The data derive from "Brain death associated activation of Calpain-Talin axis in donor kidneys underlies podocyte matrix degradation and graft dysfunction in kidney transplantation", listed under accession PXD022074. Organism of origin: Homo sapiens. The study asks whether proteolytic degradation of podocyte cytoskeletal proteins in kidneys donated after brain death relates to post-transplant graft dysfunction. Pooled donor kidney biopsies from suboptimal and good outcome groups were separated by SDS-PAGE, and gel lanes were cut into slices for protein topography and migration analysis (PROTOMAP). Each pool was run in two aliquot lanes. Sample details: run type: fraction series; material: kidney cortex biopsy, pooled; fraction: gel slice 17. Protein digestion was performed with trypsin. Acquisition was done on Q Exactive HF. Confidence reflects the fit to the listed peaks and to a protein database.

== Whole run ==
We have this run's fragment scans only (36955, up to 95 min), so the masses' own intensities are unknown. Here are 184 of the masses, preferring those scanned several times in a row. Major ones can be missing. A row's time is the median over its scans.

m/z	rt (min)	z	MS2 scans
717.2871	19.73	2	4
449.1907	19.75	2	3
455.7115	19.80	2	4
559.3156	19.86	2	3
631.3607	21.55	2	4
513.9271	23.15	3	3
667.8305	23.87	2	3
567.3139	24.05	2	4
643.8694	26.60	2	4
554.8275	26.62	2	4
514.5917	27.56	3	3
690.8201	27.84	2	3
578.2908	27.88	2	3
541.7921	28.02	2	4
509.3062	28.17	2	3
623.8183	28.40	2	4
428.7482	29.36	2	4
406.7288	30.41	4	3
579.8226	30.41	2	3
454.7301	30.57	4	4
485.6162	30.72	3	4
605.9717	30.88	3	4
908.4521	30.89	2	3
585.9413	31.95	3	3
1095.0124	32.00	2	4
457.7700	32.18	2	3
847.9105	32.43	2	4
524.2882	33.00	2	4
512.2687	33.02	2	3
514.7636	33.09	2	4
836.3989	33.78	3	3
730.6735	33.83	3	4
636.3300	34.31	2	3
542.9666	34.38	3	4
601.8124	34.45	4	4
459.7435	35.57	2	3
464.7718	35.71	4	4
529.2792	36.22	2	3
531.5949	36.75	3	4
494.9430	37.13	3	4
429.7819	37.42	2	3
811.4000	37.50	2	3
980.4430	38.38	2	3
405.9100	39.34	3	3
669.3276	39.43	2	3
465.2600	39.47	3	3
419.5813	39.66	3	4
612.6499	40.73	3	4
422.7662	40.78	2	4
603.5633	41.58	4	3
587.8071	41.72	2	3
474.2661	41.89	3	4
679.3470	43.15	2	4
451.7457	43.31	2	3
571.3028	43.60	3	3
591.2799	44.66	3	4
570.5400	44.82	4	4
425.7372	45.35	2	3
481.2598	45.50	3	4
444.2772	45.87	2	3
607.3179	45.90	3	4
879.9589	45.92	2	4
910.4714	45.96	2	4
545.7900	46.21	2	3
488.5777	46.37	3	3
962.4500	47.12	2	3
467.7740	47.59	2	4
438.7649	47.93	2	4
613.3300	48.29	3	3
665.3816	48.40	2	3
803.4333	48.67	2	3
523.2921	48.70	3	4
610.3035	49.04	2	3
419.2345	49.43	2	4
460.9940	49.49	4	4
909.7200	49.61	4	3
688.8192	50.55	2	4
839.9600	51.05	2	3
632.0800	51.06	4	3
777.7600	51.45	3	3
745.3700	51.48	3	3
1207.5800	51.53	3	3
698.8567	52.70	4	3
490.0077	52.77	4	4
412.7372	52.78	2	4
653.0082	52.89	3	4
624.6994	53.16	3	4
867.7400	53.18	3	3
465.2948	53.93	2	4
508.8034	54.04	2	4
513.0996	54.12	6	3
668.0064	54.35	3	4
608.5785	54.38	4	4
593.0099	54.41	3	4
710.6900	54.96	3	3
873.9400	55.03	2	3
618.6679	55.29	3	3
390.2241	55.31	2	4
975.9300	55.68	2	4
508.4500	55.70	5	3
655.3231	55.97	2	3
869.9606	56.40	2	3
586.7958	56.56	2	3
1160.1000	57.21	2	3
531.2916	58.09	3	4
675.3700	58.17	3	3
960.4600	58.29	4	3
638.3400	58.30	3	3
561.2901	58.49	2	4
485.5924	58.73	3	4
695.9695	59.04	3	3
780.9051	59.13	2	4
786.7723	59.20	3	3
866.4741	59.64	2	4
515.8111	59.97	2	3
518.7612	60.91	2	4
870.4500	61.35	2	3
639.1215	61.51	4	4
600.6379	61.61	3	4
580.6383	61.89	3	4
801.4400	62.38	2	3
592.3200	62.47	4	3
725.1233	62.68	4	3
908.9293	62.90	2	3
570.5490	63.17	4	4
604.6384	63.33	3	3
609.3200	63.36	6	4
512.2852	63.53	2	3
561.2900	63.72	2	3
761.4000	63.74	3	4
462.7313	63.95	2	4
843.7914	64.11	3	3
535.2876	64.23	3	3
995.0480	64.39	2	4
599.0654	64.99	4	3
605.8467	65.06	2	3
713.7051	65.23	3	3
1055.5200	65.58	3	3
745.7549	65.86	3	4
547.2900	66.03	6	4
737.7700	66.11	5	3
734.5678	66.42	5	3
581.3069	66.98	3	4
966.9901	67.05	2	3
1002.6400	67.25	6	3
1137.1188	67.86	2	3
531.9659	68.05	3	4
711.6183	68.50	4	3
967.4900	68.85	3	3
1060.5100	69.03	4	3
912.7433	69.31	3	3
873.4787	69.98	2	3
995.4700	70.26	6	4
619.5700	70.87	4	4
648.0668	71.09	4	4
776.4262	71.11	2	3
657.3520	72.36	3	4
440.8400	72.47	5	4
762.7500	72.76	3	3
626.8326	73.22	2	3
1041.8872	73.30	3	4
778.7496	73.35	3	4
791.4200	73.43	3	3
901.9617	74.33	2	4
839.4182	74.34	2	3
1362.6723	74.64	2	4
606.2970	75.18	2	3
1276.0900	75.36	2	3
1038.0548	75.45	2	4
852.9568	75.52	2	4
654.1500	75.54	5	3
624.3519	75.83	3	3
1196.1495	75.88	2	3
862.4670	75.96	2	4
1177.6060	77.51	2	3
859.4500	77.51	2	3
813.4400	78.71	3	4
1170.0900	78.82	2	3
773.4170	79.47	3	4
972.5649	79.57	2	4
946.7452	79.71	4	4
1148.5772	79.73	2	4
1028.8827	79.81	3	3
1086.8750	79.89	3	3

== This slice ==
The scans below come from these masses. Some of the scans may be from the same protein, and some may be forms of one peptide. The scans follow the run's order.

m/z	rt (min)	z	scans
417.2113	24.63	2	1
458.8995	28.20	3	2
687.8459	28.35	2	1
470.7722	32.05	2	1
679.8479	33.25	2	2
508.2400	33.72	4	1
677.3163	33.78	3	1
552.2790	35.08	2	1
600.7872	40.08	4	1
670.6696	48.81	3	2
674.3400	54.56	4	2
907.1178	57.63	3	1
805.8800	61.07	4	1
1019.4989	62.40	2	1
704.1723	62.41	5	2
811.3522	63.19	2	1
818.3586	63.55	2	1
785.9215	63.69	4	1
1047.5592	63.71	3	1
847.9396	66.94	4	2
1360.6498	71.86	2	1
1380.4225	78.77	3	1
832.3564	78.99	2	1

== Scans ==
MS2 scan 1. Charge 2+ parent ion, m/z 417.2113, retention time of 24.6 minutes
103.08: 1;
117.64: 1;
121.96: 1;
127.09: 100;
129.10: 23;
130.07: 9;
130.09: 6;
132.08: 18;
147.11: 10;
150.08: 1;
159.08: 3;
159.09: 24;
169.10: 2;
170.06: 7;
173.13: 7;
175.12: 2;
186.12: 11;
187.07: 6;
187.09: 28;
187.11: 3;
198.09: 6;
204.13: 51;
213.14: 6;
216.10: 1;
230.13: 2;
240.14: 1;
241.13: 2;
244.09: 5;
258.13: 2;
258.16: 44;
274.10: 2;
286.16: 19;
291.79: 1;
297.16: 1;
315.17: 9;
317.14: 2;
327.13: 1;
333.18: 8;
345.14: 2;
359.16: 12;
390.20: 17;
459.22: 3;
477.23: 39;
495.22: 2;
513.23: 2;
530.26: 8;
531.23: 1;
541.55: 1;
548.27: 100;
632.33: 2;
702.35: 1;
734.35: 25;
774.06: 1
Call: VWASGEGK - near certain
Protein: 4-hydroxy-2-oxoglutarate aldolase, mitochondrial (HOGA1, Q86XE5)
Peaks accounted for: 147.11 [y(1)] | 204.13 [y(2)] | 333.18 [y(3)] | 390.20 [y(4)] | 477.23 [y(5)] | 548.27 [y(6)] | 734.35 [y(7)] | 286.16 [b(2)] | 129.10 [y(1)-H2O] | 130.09 [y(1)-NH3] | 186.12 [y(2)-H2O] | 187.11 [y(2)-NH3] | 315.17 [y(3)-H2O] | 187.09 [y(4)-NH3²⁺] | 459.22 [y(5)-H2O] | 530.26 [y(6)-H2O] | 359.16 [y(7)-NH3²⁺] | 258.16 [a(2)] | 159.08 [internal AS] | 187.07 [internal GE] | 198.09 [internal ASG-H2O] | 216.10 [internal ASG] | 244.09 [internal GEG] | 274.10 [internal SGE] | 159.09 [Imm-W]

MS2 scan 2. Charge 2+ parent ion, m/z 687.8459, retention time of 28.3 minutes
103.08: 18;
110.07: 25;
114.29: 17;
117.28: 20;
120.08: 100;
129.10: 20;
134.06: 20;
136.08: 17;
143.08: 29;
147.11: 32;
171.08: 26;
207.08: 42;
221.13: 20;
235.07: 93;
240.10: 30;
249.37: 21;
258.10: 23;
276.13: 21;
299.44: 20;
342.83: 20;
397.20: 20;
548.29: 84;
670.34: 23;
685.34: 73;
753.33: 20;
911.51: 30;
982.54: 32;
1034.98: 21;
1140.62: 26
Call: M(ox)SSAALIHHYTK - near certain
Protein: 4-hydroxy-2-oxoglutarate aldolase, mitochondrial (HOGA1, Q86XE5)
Peaks accounted for: 147.11 [y(1)] | 548.29 [y(4)] | 685.34 [y(5)] | 911.51 [y(7)] | 982.54 [y(8)] | 1140.62 [y(10)] | 235.07 [b(2)] | 129.10 [y(1)-H2O] | 171.08 [b(2)-CH4SO] | 207.08 [a(2)] | 143.08 [internal AA] | 110.07 [Imm-H] | 136.08 [Imm-Y]

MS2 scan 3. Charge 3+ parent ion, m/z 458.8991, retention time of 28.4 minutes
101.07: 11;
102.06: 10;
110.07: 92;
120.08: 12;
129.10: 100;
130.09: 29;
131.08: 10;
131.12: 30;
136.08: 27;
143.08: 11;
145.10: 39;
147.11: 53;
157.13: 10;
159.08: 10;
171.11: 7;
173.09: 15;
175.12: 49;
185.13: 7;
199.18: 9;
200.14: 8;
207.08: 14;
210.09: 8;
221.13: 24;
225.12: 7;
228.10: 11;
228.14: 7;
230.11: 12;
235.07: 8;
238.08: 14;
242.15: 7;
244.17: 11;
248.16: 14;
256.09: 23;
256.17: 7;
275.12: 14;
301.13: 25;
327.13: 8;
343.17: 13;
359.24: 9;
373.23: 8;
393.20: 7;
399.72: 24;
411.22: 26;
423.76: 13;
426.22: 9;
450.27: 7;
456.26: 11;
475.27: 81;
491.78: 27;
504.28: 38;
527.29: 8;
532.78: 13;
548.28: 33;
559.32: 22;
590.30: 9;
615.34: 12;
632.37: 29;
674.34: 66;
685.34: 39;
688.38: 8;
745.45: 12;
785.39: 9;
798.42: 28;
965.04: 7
The same neutral mass as scan 2, at another charge and at about the same time. The peaks in common include scan 2's b(2), y(1), y(4) and y(5).
Call: M(ox)SSAALIHHYTK - near certain
Protein: 4-hydroxy-2-oxoglutarate aldolase, mitochondrial (HOGA1, Q86XE5)
Peaks accounted for: 147.11 [y(1)] | 248.16 [y(2)] | 411.22 [y(3)] | 548.28 [y(4)] | 685.34 [y(5)] | 343.17 [y(5)²⁺] | 798.42 [y(6)] | 399.72 [y(6)²⁺] | 456.26 [y(7)²⁺] | 491.78 [y(8)²⁺] | 527.29 [y(9)²⁺] | 235.07 [b(2)] | 129.10 [y(1)-H2O] | 130.09 [y(1)-NH3] | 207.08 [a(2)] | 230.11 [internal SAA] | 256.17 [internal AAL] | 110.07 [Imm-H] | 136.08 [Imm-Y]

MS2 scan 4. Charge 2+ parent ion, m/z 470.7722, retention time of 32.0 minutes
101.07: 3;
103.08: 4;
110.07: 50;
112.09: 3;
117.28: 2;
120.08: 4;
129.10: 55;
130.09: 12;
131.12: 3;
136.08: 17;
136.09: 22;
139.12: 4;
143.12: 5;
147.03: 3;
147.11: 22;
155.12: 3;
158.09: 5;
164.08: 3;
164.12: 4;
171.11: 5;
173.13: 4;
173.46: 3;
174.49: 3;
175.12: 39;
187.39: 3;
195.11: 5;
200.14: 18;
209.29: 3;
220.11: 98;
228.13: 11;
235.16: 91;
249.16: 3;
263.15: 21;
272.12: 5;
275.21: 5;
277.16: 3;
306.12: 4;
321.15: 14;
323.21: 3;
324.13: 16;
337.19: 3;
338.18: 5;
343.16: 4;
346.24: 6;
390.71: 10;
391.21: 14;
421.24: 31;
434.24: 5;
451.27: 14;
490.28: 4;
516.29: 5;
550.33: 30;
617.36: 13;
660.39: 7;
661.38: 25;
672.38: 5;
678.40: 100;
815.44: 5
Call: (+26)-VHQVLYR - very likely
Protein: Thiosulfate sulfurtransferase (TST, Q16762)
Peaks accounted for: 175.12 [y(1)] | 338.18 [y(2)] | 451.27 [y(3)] | 550.33 [y(4)] | 678.40 [y(5)] | 815.44 [y(6)] | 263.15 [b(2)] | 391.21 [b(3)] | 490.28 [b(4)] | 158.09 [y(1)-NH3] | 321.15 [y(2)-NH3] | 434.24 [y(3)-NH3] | 661.38 [y(5)-NH3] | 235.16 [a(2)] | 200.14 [internal QV-CO] | 228.13 [internal QV] | 249.16 [internal LY-CO] | 277.16 [internal LY] | 101.07 [Imm-Q] | 110.07 [Imm-H] | 112.09 [Imm-R-NH3] | 136.08 [Imm-Y]

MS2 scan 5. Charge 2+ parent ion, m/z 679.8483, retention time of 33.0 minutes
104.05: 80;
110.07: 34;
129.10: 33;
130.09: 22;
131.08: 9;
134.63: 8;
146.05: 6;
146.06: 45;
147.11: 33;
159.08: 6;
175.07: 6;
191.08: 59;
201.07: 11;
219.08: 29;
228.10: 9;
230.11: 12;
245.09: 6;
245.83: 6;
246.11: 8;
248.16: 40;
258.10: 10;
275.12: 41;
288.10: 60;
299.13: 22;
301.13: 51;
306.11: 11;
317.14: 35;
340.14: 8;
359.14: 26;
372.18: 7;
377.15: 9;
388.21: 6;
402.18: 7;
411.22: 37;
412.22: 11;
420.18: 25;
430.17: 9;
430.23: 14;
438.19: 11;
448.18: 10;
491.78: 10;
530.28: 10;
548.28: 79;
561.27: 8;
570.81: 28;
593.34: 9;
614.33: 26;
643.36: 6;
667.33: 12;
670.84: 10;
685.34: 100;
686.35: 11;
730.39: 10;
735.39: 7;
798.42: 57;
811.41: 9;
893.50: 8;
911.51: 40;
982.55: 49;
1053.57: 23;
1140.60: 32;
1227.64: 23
Relative to scan 3, this peptide measures about 15.99 Da lighter. Shared peaks include that scan's y(1), y(2), y(3), y(4), y(5), y(6) and y(8)²⁺. Moved by the same mass: that scan's b(2) to 219.08.
Call: MSSAALIHHYTK - near certain
Protein: 4-hydroxy-2-oxoglutarate aldolase, mitochondrial (HOGA1, Q86XE5)
Peaks accounted for: 147.11 [y(1)] | 248.16 [y(2)] | 411.22 [y(3)] | 548.28 [y(4)] | 685.34 [y(5)] | 798.42 [y(6)] | 911.51 [y(7)] | 982.55 [y(8)] | 491.78 [y(8)²⁺] | 1053.57 [y(9)] | 1140.60 [y(10)] | 570.81 [y(10)²⁺] | 1227.64 [y(11)] | 614.33 [y(11)²⁺] | 219.08 [b(2)] | 306.11 [b(3)] | 377.15 [b(4)] | 448.18 [b(5)] | 561.27 [b(6)] | 811.41 [b(8)] | 129.10 [y(1)-H2O] | 130.09 [y(1)-NH3] | 530.28 [y(4)-H2O] | 667.33 [y(5)-H2O] | 893.50 [y(7)-H2O] | 201.07 [b(2)-H2O] | 288.10 [b(3)-H2O] | 359.14 [b(4)-H2O] | 430.17 [b(5)-H2O] | 191.08 [a(2)] | 670.84 [p-H2O²⁺] | 131.08 [internal SA-CO] | 159.08 [internal SA] | 175.07 [internal SS] | 228.10 [internal SSA-H2O] | 230.11 [internal SAA] | 246.11 [internal SSA] | 275.12 [internal HH] | 301.13 [internal HY] | 317.14 [internal SSAA] | 388.21 [internal IHH] | 402.18 [internal HYT] | 438.19 [internal HHY] | 104.05 [Imm-M] | 110.07 [Imm-H]

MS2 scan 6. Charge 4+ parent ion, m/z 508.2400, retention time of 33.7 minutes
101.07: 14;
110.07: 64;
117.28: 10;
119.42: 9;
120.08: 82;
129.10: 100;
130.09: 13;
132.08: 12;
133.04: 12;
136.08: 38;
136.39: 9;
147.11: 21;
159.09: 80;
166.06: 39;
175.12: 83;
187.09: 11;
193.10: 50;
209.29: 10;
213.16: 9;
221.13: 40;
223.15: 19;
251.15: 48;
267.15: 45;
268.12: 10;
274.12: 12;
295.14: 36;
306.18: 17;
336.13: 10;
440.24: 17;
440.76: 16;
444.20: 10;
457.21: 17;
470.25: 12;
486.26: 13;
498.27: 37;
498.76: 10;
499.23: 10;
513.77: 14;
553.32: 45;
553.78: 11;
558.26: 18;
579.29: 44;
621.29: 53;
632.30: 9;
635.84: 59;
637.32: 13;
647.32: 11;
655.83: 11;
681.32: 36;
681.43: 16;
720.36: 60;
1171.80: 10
Call: LC(cam)C(cam)TGQWEDAQKLQHR - very likely
Protein: 4-hydroxy-2-oxoglutarate aldolase, mitochondrial (HOGA1, Q86XE5)
Peaks accounted for: 175.12 [y(1)] | 440.24 [y(3)] | 553.32 [y(4)] | 440.76 [y(7)²⁺] | 498.27 [y(8)²⁺] | 655.83 [y(10)²⁺] | 274.12 [b(2)] | 647.32 [y(10)-NH3²⁺] | 101.07 [Imm-Q] | 110.07 [Imm-H] | 133.04 [Imm-C(cam)] | 159.09 [Imm-W]

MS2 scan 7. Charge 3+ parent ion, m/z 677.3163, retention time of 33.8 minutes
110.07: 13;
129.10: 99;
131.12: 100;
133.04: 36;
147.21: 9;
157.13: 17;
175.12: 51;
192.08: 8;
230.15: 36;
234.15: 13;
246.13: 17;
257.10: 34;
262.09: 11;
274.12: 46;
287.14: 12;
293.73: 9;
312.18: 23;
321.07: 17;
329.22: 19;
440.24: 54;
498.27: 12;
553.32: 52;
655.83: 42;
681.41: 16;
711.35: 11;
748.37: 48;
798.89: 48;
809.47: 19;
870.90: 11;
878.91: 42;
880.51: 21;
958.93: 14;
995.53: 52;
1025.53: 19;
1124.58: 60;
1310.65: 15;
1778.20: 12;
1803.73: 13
Same neutral mass as scan 6, at another charge and at about the same time. The peaks in common include scan 6's b(2), y(1), y(3), y(4), y(8)²⁺ and y(10)²⁺.
Call: LC(cam)C(cam)TGQWEDAQKLQHR - near certain
Protein: 4-hydroxy-2-oxoglutarate aldolase, mitochondrial (HOGA1, Q86XE5)
Peaks accounted for: 175.12 [y(1)] | 312.18 [y(2)] | 440.24 [y(3)] | 553.32 [y(4)] | 681.41 [y(5)] | 809.47 [y(6)] | 880.51 [y(7)] | 995.53 [y(8)] | 498.27 [y(8)²⁺] | 1124.58 [y(9)] | 1310.65 [y(10)] | 655.83 [y(10)²⁺] | 748.37 [y(12)²⁺] | 798.89 [y(13)²⁺] | 878.91 [y(14)²⁺] | 958.93 [y(15)²⁺] | 274.12 [b(2)] | 711.35 [y(11)-NH3²⁺] | 246.13 [a(2)] | 262.09 [internal C(cam)T] | 321.07 [internal C(cam)C(cam)] | 110.07 [Imm-H] | 133.04 [Imm-C(cam)]

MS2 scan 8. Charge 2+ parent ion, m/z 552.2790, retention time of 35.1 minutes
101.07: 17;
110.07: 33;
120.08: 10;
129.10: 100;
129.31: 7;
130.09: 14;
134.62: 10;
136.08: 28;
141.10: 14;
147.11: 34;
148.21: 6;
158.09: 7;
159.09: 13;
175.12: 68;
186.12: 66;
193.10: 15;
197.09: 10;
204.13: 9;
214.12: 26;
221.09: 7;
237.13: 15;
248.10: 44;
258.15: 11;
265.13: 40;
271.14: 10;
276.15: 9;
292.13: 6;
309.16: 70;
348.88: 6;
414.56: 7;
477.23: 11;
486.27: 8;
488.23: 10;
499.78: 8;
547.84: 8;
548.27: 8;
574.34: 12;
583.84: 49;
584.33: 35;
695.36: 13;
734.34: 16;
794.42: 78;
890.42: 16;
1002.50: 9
Compared with scan 1, the neutral mass is about 270.14 Da heavier. Recurring here: scan 1's y(1), y(2), y(5), y(6) and y(7).
Call: NVGVWASGEGK - near certain
Protein: 4-hydroxy-2-oxoglutarate aldolase, mitochondrial (HOGA1, Q86XE5)
Peaks accounted for: 147.11 [y(1)] | 204.13 [y(2)] | 477.23 [y(5)] | 548.27 [y(6)] | 734.34 [y(7)] | 890.42 [y(9)] | 214.12 [b(2)] | 271.14 [b(3)] | 129.10 [y(1)-H2O] | 130.09 [y(1)-NH3] | 197.09 [b(2)-NH3] | 186.12 [a(2)] | 159.09 [Imm-W]

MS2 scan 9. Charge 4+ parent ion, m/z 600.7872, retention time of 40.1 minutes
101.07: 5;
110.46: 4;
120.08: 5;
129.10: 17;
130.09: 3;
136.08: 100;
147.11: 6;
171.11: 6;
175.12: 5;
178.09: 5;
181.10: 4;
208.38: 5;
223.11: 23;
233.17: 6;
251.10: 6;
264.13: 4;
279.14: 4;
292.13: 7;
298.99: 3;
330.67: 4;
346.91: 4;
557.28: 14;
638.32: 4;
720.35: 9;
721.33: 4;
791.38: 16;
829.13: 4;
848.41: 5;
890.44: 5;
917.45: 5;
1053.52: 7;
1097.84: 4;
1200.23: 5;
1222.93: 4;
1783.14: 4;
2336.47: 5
Call: YSYQYTVANKEYVAYSHTGR - very likely
Protein: Endoplasmic reticulum-Golgi intermediate compartment protein 1 (ERGIC1, Q969X5)
Peaks accounted for: 175.12 [y(1)] | 557.28 [y(5)] | 279.14 [y(5)²⁺] | 720.35 [y(6)] | 791.38 [y(7)] | 890.44 [y(8)] | 1053.52 [y(9)] | 848.41 [y(15)²⁺] | 251.10 [b(2)] | 223.11 [a(2)] | 171.11 [internal VA] | 292.13 [internal YQ] | 101.07 [Imm-Q] | 136.08 [Imm-Y]

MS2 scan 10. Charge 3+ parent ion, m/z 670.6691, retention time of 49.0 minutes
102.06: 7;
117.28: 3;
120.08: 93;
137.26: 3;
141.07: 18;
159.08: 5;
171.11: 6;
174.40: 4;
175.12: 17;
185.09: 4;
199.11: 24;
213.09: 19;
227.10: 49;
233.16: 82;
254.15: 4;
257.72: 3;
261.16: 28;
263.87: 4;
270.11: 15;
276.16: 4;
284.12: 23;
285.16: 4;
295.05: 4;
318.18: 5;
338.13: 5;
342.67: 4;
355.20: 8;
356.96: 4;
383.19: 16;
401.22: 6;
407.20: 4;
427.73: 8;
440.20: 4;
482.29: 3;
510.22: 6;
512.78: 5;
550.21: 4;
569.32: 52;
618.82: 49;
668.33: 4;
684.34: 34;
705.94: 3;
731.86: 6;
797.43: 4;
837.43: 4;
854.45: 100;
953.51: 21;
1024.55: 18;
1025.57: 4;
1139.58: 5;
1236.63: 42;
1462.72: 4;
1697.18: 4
Call: FLGTEPEPDAVGLDSGHIR - near certain
Protein: Thiosulfate sulfurtransferase (TST, Q16762)
Peaks accounted for: 175.12 [y(1)] | 482.29 [y(4)] | 569.32 [y(5)] | 285.16 [y(5)²⁺] | 684.34 [y(6)] | 342.67 [y(6)²⁺] | 797.43 [y(7)] | 854.45 [y(8)] | 427.73 [y(8)²⁺] | 953.51 [y(9)] | 1024.55 [y(10)] | 512.78 [y(10)²⁺] | 1139.58 [y(11)] | 1236.63 [y(12)] | 618.82 [y(12)²⁺] | 1462.72 [y(14)] | 731.86 [y(14)²⁺] | 261.16 [b(2)] | 318.18 [b(3)] | 276.16 [y(5)-H2O²⁺] | 837.43 [y(8)-NH3] | 401.22 [b(4)-H2O] | 233.16 [a(2)] | 141.07 [internal GT-H2O] | 159.08 [internal GT] | 171.11 [internal LG] | 185.09 [internal PD-CO] | 199.11 [internal EP-CO] | 213.09 [internal PD] | 227.10 [internal EP] | 284.12 [internal PDA] | 383.19 [internal PDAV] | 102.06 [Imm-E] | 120.08 [Imm-F]

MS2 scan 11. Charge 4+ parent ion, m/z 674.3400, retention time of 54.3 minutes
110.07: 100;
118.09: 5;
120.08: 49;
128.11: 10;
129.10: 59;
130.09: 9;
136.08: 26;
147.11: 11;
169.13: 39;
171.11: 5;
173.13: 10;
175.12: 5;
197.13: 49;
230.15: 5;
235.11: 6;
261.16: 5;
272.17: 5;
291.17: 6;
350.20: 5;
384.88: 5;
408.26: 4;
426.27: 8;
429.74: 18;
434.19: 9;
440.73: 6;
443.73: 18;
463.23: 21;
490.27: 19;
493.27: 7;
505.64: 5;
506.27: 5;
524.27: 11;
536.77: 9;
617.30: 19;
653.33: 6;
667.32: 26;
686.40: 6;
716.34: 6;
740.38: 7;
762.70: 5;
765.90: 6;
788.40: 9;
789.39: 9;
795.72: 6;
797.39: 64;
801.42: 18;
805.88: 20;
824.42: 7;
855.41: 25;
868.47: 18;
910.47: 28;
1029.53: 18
Call: (+26)-LGISNHTHVVVYDGEHLGSFYAPR - likely
Protein: Thiosulfate sulfurtransferase (TST, Q16762), if the peptide is right
Peaks accounted for: 175.12 [y(1)] | 272.17 [y(2)] | 506.27 [y(4)] | 653.33 [y(5)] | 740.38 [y(6)] | 797.39 [y(7)] | 910.47 [y(8)] | 524.27 [y(9)²⁺] | 617.30 [y(11)²⁺] | 805.88 [y(14)²⁺] | 855.41 [y(15)²⁺] | 795.72 [y(21)³⁺] | 197.13 [b(2)] | 443.73 [b(8)²⁺] | 493.27 [b(9)²⁺] | 824.42 [b(15)²⁺] | 1029.53 [y(9)-H2O] | 169.13 [a(2)] | 171.11 [internal GI] | 235.11 [internal SF] | 110.07 [Imm-H] | 120.08 [Imm-F] | 136.08 [Imm-Y]

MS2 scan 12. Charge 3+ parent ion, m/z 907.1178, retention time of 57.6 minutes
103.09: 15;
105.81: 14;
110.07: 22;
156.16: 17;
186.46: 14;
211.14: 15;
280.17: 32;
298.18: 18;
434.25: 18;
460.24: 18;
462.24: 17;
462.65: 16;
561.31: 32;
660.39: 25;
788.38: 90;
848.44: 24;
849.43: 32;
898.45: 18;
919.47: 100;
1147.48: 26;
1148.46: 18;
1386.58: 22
Call: (+26)-LGQHVVGMAPLSVGSLDDEPGGEAETK - long shot
Protein: Elongation factor Ts, mitochondrial (TSFM, P43897), if the peptide is right
Peaks accounted for: 788.38 [y(8)] | 1147.48 [y(11)] | 462.24 [b(4)] | 561.31 [b(5)] | 660.39 [b(6)] | 848.44 [b(8)] | 919.47 [b(9)] | 460.24 [b(9)²⁺] | 1386.58 [y(14)-H2O] | 434.25 [a(4)] | 211.14 [internal PL] | 110.07 [Imm-H]

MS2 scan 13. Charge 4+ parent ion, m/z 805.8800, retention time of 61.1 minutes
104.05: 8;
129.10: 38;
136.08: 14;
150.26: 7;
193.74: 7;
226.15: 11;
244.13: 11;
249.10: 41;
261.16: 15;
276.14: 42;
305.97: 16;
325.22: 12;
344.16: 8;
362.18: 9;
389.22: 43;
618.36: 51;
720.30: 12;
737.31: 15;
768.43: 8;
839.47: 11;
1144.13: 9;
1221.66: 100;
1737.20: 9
Call: QHLENDPGSNEDTDIPKGYMDLMPFINK selected as M+2 - toss-up
Protein: Thioredoxin-like protein 1 (TXNL1, O43396), if the peptide is right
Peaks accounted for: 261.16 [y(2)] | 618.36 [y(5)] | 737.31 [b(6)] | 129.10 [y(1)-H2O] | 244.13 [y(2)-NH3] | 249.10 [b(2)-NH3] | 362.18 [b(3)-NH3] | 720.30 [b(6)-NH3] | 104.05 [Imm-M] | 136.08 [Imm-Y]

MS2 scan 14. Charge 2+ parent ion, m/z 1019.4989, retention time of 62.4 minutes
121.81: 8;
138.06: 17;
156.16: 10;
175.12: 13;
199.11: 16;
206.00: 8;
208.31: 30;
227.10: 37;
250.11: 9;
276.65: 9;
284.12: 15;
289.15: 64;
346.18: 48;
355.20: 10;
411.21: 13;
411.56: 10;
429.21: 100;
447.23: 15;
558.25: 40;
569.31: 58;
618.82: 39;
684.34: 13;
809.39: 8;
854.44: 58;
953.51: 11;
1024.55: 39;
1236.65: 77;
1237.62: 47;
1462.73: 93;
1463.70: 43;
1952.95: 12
Against scan 10, the neutral mass is about 28.00 Da heavier. The peaks in common include scan 10's y(5), y(6), y(8), y(9), y(10), y(12), y(12)²⁺ and y(14). Moved by the same mass: scan 10's b(2) to 289.15, b(3) to 346.18.
Call: (fo)-FLGTEPEPDAVGLDSGHIR - very likely
Protein: Thiosulfate sulfurtransferase (TST, Q16762)
Peaks accounted for: 175.12 [y(1)] | 569.31 [y(5)] | 684.34 [y(6)] | 854.44 [y(8)] | 953.51 [y(9)] | 1024.55 [y(10)] | 1236.65 [y(12)] | 618.82 [y(12)²⁺] | 1462.73 [y(14)] | 289.15 [b(2)] | 346.18 [b(3)] | 447.23 [b(4)] | 429.21 [b(4)-H2O] | 558.25 [b(5)-H2O] | 199.11 [internal EP-CO] | 227.10 [internal EP] | 284.12 [internal PDA]

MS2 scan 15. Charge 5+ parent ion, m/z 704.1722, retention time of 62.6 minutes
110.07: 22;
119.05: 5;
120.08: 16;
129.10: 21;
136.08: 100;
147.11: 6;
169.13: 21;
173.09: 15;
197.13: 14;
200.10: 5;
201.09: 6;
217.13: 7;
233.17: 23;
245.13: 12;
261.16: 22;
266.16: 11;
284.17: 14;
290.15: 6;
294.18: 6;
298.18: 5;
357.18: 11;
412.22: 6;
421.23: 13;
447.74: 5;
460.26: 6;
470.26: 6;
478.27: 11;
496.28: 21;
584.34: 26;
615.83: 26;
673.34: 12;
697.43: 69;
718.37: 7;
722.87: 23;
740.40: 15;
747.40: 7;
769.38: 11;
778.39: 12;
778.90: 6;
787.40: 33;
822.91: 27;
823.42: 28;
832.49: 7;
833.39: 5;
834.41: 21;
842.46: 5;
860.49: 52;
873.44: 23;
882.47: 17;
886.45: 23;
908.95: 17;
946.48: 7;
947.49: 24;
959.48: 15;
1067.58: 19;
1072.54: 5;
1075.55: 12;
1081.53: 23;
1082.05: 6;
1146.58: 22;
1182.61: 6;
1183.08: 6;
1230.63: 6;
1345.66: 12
Call: KVDIAGIYPPVTTPFTATAEVDYGKLEENLHK - near certain
Protein: 4-hydroxy-2-oxoglutarate aldolase, mitochondrial (HOGA1, Q86XE5)
Peaks accounted for: 147.11 [y(1)] | 284.17 [y(2)] | 769.38 [y(6)] | 882.47 [y(7)] | 1067.58 [y(9)] | 1230.63 [y(10)] | 615.83 [y(10)²⁺] | 1345.66 [y(11)] | 673.34 [y(11)²⁺] | 722.87 [y(12)²⁺] | 787.40 [y(13)²⁺] | 822.91 [y(14)²⁺] | 873.44 [y(15)²⁺] | 908.95 [y(16)²⁺] | 959.48 [y(17)²⁺] | 1081.53 [y(19)²⁺] | 1182.61 [y(21)²⁺] | 886.45 [y(24)³⁺] | 584.34 [b(6)] | 697.43 [b(7)] | 860.49 [b(8)] | 129.10 [y(1)-H2O] | 266.16 [y(2)-H2O] | 778.39 [y(13)-H2O²⁺] | 1072.54 [y(19)-H2O²⁺] | 470.26 [b(9)-H2O²⁺] | 842.46 [b(16)-NH3²⁺] | 832.49 [a(8)] | 169.13 [internal PV-CO] | 173.09 [internal TA] | 197.13 [internal PV] | 201.09 [internal AE] | 217.13 [internal PF-CO] | 245.13 [internal PF] | 294.18 [internal PPV] | 357.18 [internal ENL] | 496.28 [internal PPVTT] | 110.07 [Imm-H] | 120.08 [Imm-F] | 136.08 [Imm-Y]

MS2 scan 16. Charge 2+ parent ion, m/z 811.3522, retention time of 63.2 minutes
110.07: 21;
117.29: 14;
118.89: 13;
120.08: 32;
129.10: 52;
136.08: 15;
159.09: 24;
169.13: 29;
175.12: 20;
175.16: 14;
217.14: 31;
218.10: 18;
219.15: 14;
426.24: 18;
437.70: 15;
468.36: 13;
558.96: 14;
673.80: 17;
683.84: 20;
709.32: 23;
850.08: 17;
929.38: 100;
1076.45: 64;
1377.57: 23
Call: IMDWFGYYGGPC(cam)R - very likely
Protein: 4-hydroxy-2-oxoglutarate aldolase, mitochondrial (HOGA1, Q86XE5)
Peaks accounted for: 175.12 [y(1)] | 709.32 [y(6)] | 929.38 [y(8)] | 1377.57 [y(11)] | 1076.45 [b(8)] | 217.14 [a(2)] | 120.08 [Imm-F] | 136.08 [Imm-Y] | 159.09 [Imm-W]

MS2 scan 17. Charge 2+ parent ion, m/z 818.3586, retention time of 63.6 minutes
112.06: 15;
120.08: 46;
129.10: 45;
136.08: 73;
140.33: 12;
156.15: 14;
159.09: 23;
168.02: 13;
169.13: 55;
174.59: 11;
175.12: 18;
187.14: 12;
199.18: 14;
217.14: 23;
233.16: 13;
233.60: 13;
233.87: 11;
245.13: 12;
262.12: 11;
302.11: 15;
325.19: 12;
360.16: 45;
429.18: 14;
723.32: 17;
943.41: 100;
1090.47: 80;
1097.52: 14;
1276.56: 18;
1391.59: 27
Relative to scan 16, this peptide measures about 14.01 Da heavier. The peaks in common include scan 16's y(1). Moved by the same mass: that scan's y(6) to 723.32, y(8) to 943.41, y(11) to 1391.59.
Call: IMDWFGYYGGPC(pam)R - likely
Protein: 4-hydroxy-2-oxoglutarate aldolase, mitochondrial (HOGA1, Q86XE5), if the peptide is right
Peaks accounted for: 175.12 [y(1)] | 723.32 [y(6)] | 943.41 [y(8)] | 1090.47 [y(9)] | 1276.56 [y(10)] | 1391.59 [y(11)] | 245.13 [b(2)] | 360.16 [b(3)] | 217.14 [a(2)] | 302.11 [internal DW] | 120.08 [Imm-F] | 136.08 [Imm-Y] | 159.09 [Imm-W]

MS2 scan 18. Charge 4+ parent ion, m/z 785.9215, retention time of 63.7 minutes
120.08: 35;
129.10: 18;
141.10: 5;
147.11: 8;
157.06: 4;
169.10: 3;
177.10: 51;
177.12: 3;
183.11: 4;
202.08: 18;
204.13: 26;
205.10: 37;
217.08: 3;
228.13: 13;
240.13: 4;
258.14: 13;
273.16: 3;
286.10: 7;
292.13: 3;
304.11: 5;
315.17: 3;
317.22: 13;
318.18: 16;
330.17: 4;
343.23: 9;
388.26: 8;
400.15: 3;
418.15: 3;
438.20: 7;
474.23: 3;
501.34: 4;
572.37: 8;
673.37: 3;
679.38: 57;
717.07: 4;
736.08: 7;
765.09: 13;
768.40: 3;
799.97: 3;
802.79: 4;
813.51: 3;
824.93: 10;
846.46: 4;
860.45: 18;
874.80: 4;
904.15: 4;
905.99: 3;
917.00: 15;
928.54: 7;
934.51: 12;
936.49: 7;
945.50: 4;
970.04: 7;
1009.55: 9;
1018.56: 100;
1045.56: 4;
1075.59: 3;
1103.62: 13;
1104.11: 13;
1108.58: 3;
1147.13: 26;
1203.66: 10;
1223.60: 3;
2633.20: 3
Call: GFLNSSELSGLPAGPDREGSLKDQLALAIGK - near certain
Protein: Elongation factor Ts, mitochondrial (TSFM, P43897)
Peaks accounted for: 147.11 [y(1)] | 204.13 [y(2)] | 317.22 [y(3)] | 388.26 [y(4)] | 501.34 [y(5)] | 572.37 [y(6)] | 343.23 [y(7)²⁺] | 813.51 [y(8)] | 928.54 [y(9)] | 799.97 [y(15)²⁺] | 905.99 [y(17)²⁺] | 934.51 [y(18)²⁺] | 970.04 [y(19)²⁺] | 1018.56 [y(20)²⁺] | 679.38 [y(20)³⁺] | 717.07 [y(21)³⁺] | 1103.62 [y(22)²⁺] | 736.08 [y(22)³⁺] | 1147.13 [y(23)²⁺] | 765.09 [y(23)³⁺] | 1203.66 [y(24)²⁺] | 802.79 [y(24)³⁺] | 874.80 [y(26)³⁺] | 205.10 [b(2)] | 318.18 [b(3)] | 129.10 [y(1)-H2O] | 1009.55 [y(20)-H2O²⁺] | 177.10 [a(2)] | 141.10 [internal PA-CO] | 169.10 [internal PA] | 202.08 [internal NS] | 217.08 [internal SE] | 228.13 [internal LN] | 240.13 [internal LSG-H2O] | 258.14 [internal LSG] | 286.10 [internal SSE-H2O] | 304.11 [internal SSE] | 315.17 [internal LNS] | 330.17 [internal SEL] | 438.20 [internal PAGPD] | 120.08 [Imm-F]

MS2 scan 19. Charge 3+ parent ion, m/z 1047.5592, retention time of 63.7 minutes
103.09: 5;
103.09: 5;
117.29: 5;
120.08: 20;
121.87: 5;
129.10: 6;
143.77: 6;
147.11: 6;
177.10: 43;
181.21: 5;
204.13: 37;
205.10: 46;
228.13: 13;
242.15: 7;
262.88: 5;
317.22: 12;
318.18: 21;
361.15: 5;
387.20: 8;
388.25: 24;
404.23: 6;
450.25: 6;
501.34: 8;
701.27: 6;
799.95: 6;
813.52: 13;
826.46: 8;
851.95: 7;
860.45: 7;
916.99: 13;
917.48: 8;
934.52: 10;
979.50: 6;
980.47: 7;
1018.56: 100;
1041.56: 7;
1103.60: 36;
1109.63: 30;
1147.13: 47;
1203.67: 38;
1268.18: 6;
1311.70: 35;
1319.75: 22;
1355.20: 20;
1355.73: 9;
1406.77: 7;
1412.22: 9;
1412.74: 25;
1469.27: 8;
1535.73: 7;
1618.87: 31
The same neutral mass as scan 18, at another charge and at about the same time. Recurring here: scan 18's y(5), y(8), y(15)²⁺, y(18)²⁺, y(20)²⁺, y(22)²⁺, y(23)²⁺ and y(24)²⁺.
Call: GFLNSSELSGLPAGPDREGSLKDQLALAIGK - near certain
Protein: Elongation factor Ts, mitochondrial (TSFM, P43897)
Peaks accounted for: 147.11 [y(1)] | 204.13 [y(2)] | 317.22 [y(3)] | 388.25 [y(4)] | 501.34 [y(5)] | 813.52 [y(8)] | 799.95 [y(15)²⁺] | 934.52 [y(18)²⁺] | 1018.56 [y(20)²⁺] | 1103.60 [y(22)²⁺] | 1147.13 [y(23)²⁺] | 1203.67 [y(24)²⁺] | 1268.18 [y(25)²⁺] | 1311.70 [y(26)²⁺] | 1412.22 [y(28)²⁺] | 205.10 [b(2)] | 318.18 [b(3)] | 1412.74 [b(28)²⁺] | 1469.27 [b(29)²⁺] | 129.10 [y(1)-H2O] | 177.10 [a(2)] | 1041.56 [p-H2O³⁺] | 228.13 [internal LN] | 242.15 [internal QL] | 120.08 [Imm-F]

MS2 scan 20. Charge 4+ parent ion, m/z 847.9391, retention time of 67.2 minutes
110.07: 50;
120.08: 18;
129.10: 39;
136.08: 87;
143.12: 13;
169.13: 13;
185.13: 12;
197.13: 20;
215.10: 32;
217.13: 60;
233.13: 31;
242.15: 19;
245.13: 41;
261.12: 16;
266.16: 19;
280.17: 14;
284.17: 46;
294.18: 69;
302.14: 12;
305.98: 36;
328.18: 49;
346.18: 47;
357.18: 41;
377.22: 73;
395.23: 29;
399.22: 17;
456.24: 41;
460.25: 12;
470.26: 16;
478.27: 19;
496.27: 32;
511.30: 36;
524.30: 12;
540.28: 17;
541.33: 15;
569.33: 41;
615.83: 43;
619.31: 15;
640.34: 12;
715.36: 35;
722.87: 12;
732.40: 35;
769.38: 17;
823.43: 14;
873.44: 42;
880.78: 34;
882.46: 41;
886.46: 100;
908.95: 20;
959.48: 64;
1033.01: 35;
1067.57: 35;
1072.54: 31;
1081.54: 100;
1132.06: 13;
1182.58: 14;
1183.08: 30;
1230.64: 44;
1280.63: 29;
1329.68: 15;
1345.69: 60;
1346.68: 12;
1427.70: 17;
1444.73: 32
Relative to scan 15, this peptide measures about 128.10 Da lighter. Recurring here: scan 15's y(11), y(12)²⁺, y(15)²⁺, y(16)²⁺, y(17)²⁺, y(19)²⁺, y(21)²⁺ and y(24)³⁺. Shifted by that mass: scan 15's b(6) to 456.24 (b(5) here), b(7) to 569.33 (b(6) here), b(8) to 732.40 (b(7) here).
Call: VDIAGIYPPVTTPFTATAEVDYGKLEENLHK - near certain
Protein: 4-hydroxy-2-oxoglutarate aldolase, mitochondrial (HOGA1, Q86XE5)
Peaks accounted for: 284.17 [y(2)] | 511.30 [y(4)] | 640.34 [y(5)] | 769.38 [y(6)] | 882.46 [y(7)] | 1067.57 [y(9)] | 1230.64 [y(10)] | 615.83 [y(10)²⁺] | 1345.69 [y(11)] | 1444.73 [y(12)] | 722.87 [y(12)²⁺] | 873.44 [y(15)²⁺] | 908.95 [y(16)²⁺] | 959.48 [y(17)²⁺] | 1033.01 [y(18)²⁺] | 1081.54 [y(19)²⁺] | 1132.06 [y(20)²⁺] | 1182.58 [y(21)²⁺] | 1280.63 [y(23)²⁺] | 886.46 [y(24)³⁺] | 215.10 [b(2)] | 328.18 [b(3)] | 399.22 [b(4)] | 456.24 [b(5)] | 569.33 [b(6)] | 732.40 [b(7)] | 129.10 [y(1)-H2O] | 266.16 [y(2)-H2O] | 1427.70 [y(12)-NH3] | 1072.54 [y(19)-H2O²⁺] | 541.33 [a(6)] | 169.13 [internal PV-CO] | 185.13 [internal IA] | 197.13 [internal PV] | 217.13 [internal PF-CO] | 233.13 [internal YP-CO] | 242.15 [internal IAG] | 245.13 [internal PF] | 261.12 [internal YP] | 294.18 [internal PPV] | 346.18 [internal TPF] | 357.18 [internal ENL] | 395.23 [internal PPVT] | 496.27 [internal PPVTT] | 110.07 [Imm-H] | 120.08 [Imm-F] | 136.08 [Imm-Y] | 1183.08 [y(21)²⁺+i]

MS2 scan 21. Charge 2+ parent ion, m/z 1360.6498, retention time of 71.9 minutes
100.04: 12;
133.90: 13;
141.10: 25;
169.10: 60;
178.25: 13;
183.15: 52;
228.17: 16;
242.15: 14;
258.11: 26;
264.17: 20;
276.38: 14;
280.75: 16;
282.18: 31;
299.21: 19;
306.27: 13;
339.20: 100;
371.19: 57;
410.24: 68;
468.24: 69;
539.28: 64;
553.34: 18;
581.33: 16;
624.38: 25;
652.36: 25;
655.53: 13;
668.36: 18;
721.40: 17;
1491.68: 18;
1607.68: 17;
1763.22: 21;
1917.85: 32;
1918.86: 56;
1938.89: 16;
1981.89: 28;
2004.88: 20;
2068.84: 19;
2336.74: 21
Call: APLQELSPAEEEALRM(ox)DFTSNGWL - very likely
Protein: 4-hydroxy-2-oxoglutarate aldolase, mitochondrial (HOGA1, Q86XE5)
Peaks accounted for: 1981.89 [y(17)] | 169.10 [b(2)] | 282.18 [b(3)] | 410.24 [b(4)] | 539.28 [b(5)] | 652.36 [b(6)] | 264.17 [b(3)-H2O] | 141.10 [a(2)] | 339.20 [internal PLQ] | 371.19 [internal LQE] | 468.24 [internal PLQE] | 581.33 [internal PLQEL] | 668.36 [internal PLQELS]

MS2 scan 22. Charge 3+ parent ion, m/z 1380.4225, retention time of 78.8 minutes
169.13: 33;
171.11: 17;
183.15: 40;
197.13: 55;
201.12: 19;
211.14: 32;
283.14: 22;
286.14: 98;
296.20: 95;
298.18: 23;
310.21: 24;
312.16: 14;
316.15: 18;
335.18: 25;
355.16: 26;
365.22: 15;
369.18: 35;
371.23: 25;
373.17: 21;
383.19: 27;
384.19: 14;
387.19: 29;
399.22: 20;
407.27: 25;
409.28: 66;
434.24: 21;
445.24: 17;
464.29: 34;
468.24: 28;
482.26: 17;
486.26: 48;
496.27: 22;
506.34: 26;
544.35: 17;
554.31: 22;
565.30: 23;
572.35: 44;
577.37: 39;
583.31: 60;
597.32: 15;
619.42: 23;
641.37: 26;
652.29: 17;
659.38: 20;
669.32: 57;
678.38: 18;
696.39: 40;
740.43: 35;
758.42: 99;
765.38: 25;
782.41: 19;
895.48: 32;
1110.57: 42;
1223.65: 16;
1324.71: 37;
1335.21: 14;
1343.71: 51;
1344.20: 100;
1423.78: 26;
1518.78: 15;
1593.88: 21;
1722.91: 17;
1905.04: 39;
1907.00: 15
Call: VADLSPIPVVLYSVPANTGLDLPVDAVVTLSQHPNIVGMK - very likely
Protein: 4-hydroxy-2-oxoglutarate aldolase, mitochondrial (HOGA1, Q86XE5)
Peaks accounted for: 335.18 [y(3)] | 434.24 [y(4)] | 758.42 [y(7)] | 895.48 [y(8)] | 1110.57 [y(10)] | 1223.65 [y(11)] | 1324.71 [y(12)] | 1423.78 [y(13)] | 1593.88 [y(15)] | 1905.04 [y(18)] | 1343.71 [y(26)²⁺] | 171.11 [b(2)] | 286.14 [b(3)] | 399.22 [b(4)] | 486.26 [b(5)] | 583.31 [b(6)] | 696.39 [b(7)] | 1335.21 [y(26)-NH3²⁺] | 468.24 [b(5)-H2O] | 565.30 [b(6)-H2O] | 678.38 [b(7)-H2O] | 371.23 [a(4)] | 283.14 [internal PAN] | 296.20 [internal PVV] | 298.18 [internal LSP] | 310.21 [internal IPV] | 312.16 [internal PVD] | 316.15 [internal DLS] | 383.19 [internal PVDA] | 384.19 [internal PANT] | 387.19 [internal ADLS] | 407.27 [internal PIPV] | 409.28 [internal IPVV] | 482.26 [internal PVDAV] | 506.34 [internal PIPVV] | 572.35 [internal PVVLY] | 619.42 [internal PIPVVL] | 659.38 [internal PVVLYS] | 1344.20 [y(26)²⁺+i]

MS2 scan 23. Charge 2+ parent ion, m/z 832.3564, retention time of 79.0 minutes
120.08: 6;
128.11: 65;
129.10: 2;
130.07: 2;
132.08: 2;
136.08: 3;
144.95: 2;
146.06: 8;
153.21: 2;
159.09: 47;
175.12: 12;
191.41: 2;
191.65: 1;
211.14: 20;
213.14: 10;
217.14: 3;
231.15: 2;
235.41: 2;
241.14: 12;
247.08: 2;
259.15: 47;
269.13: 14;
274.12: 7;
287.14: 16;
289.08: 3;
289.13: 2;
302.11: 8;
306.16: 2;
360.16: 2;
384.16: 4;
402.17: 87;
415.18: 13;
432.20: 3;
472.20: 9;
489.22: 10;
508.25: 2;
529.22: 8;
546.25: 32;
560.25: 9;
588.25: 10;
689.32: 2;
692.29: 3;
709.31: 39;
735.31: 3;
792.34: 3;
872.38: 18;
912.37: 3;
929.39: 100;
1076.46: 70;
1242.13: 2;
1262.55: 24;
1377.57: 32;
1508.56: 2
Relative to scan 16, this peptide measures about 42.01 Da heavier. The peaks in common include that scan's y(1), y(6), y(8) and y(11).
Call: (+26)-IM(ox)DWFGYYGGPC(cam)R - very likely
Protein: 4-hydroxy-2-oxoglutarate aldolase, mitochondrial (HOGA1, Q86XE5)
Peaks accounted for: 175.12 [y(1)] | 432.20 [y(3)] | 489.22 [y(4)] | 546.25 [y(5)] | 709.31 [y(6)] | 872.38 [y(7)] | 929.39 [y(8)] | 1076.46 [y(9)] | 1262.55 [y(10)] | 1377.57 [y(11)] | 287.14 [b(2)] | 402.17 [b(3)] | 588.25 [b(4)] | 735.31 [b(5)] | 792.34 [b(6)] | 415.18 [y(3)-NH3] | 472.20 [y(4)-NH3] | 529.22 [y(5)-NH3] | 692.29 [y(6)-NH3] | 912.37 [y(8)-NH3] | 269.13 [b(2)-H2O] | 384.16 [b(3)-H2O] | 259.15 [a(2)] | 560.25 [a(4)] | 274.12 [internal DW-CO] | 302.11 [internal DW] | 120.08 [Imm-F] | 136.08 [Imm-Y] | 159.09 [Imm-W]

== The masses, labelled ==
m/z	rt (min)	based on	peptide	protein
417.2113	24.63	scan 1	VWASGEGK	HOGA1
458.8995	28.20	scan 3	M(ox)SSAALIHHYTK	HOGA1
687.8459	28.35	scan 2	M(ox)SSAALIHHYTK	HOGA1
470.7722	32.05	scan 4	(+26)-VHQVLYR	TST
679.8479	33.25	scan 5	MSSAALIHHYTK	HOGA1
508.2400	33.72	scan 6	LC(cam)C(cam)TGQWEDAQKLQHR	HOGA1
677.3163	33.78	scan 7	LC(cam)C(cam)TGQWEDAQKLQHR	HOGA1
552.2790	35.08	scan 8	NVGVWASGEGK	HOGA1
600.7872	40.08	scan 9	YSYQYTVANKEYVAYSHTGR	ERGIC1
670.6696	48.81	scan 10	FLGTEPEPDAVGLDSGHIR	TST
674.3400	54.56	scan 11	(+26)-LGISNHTHVVVYDGEHLGSFYAPR (uncertain)	TST, if the peptide is right
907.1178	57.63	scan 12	(+26)-LGQHVVGMAPLSVGSLDDEPGGEAETK (only a guess)	TSFM, if the peptide is right
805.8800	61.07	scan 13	QHLENDPGSNEDTDIPKGYMDLMPFINK selected as M+2 (uncertain)	TXNL1, if the peptide is right
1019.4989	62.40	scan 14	(fo)-FLGTEPEPDAVGLDSGHIR	TST
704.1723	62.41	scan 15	KVDIAGIYPPVTTPFTATAEVDYGKLEENLHK	HOGA1
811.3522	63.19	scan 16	IMDWFGYYGGPC(cam)R	HOGA1
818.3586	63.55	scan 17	IMDWFGYYGGPC(pam)R (uncertain)	HOGA1, if the peptide is right
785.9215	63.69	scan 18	GFLNSSELSGLPAGPDREGSLKDQLALAIGK	TSFM
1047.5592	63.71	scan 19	GFLNSSELSGLPAGPDREGSLKDQLALAIGK	TSFM
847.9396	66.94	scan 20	VDIAGIYPPVTTPFTATAEVDYGKLEENLHK	HOGA1
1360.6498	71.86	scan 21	APLQELSPAEEEALRM(ox)DFTSNGWL	HOGA1
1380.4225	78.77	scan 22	VADLSPIPVVLYSVPANTGLDLPVDAVVTLSQHPNIVGMK	HOGA1
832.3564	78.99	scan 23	(+26)-IM(ox)DWFGYYGGPC(cam)R	HOGA1

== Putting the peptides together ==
- Scans 1, 2, 3, 5, 6, 7, 8, 15, 16, 20, 21, 22 and 23: 9 peptides of 4-hydroxy-2-oxoglutarate aldolase, mitochondrial (HOGA1, Q86XE5). These scans cover residues 21-63, 145-196, 256-271 and 291-327 of its 327 residues. Scan 17 may belong here too.
- Scans 4, 10 and 14: 2 peptides of Thiosulfate sulfurtransferase (TST, Q16762). These scans cover residues 2-8 and 188-206 of its 297 residues. Scan 11 may belong here too.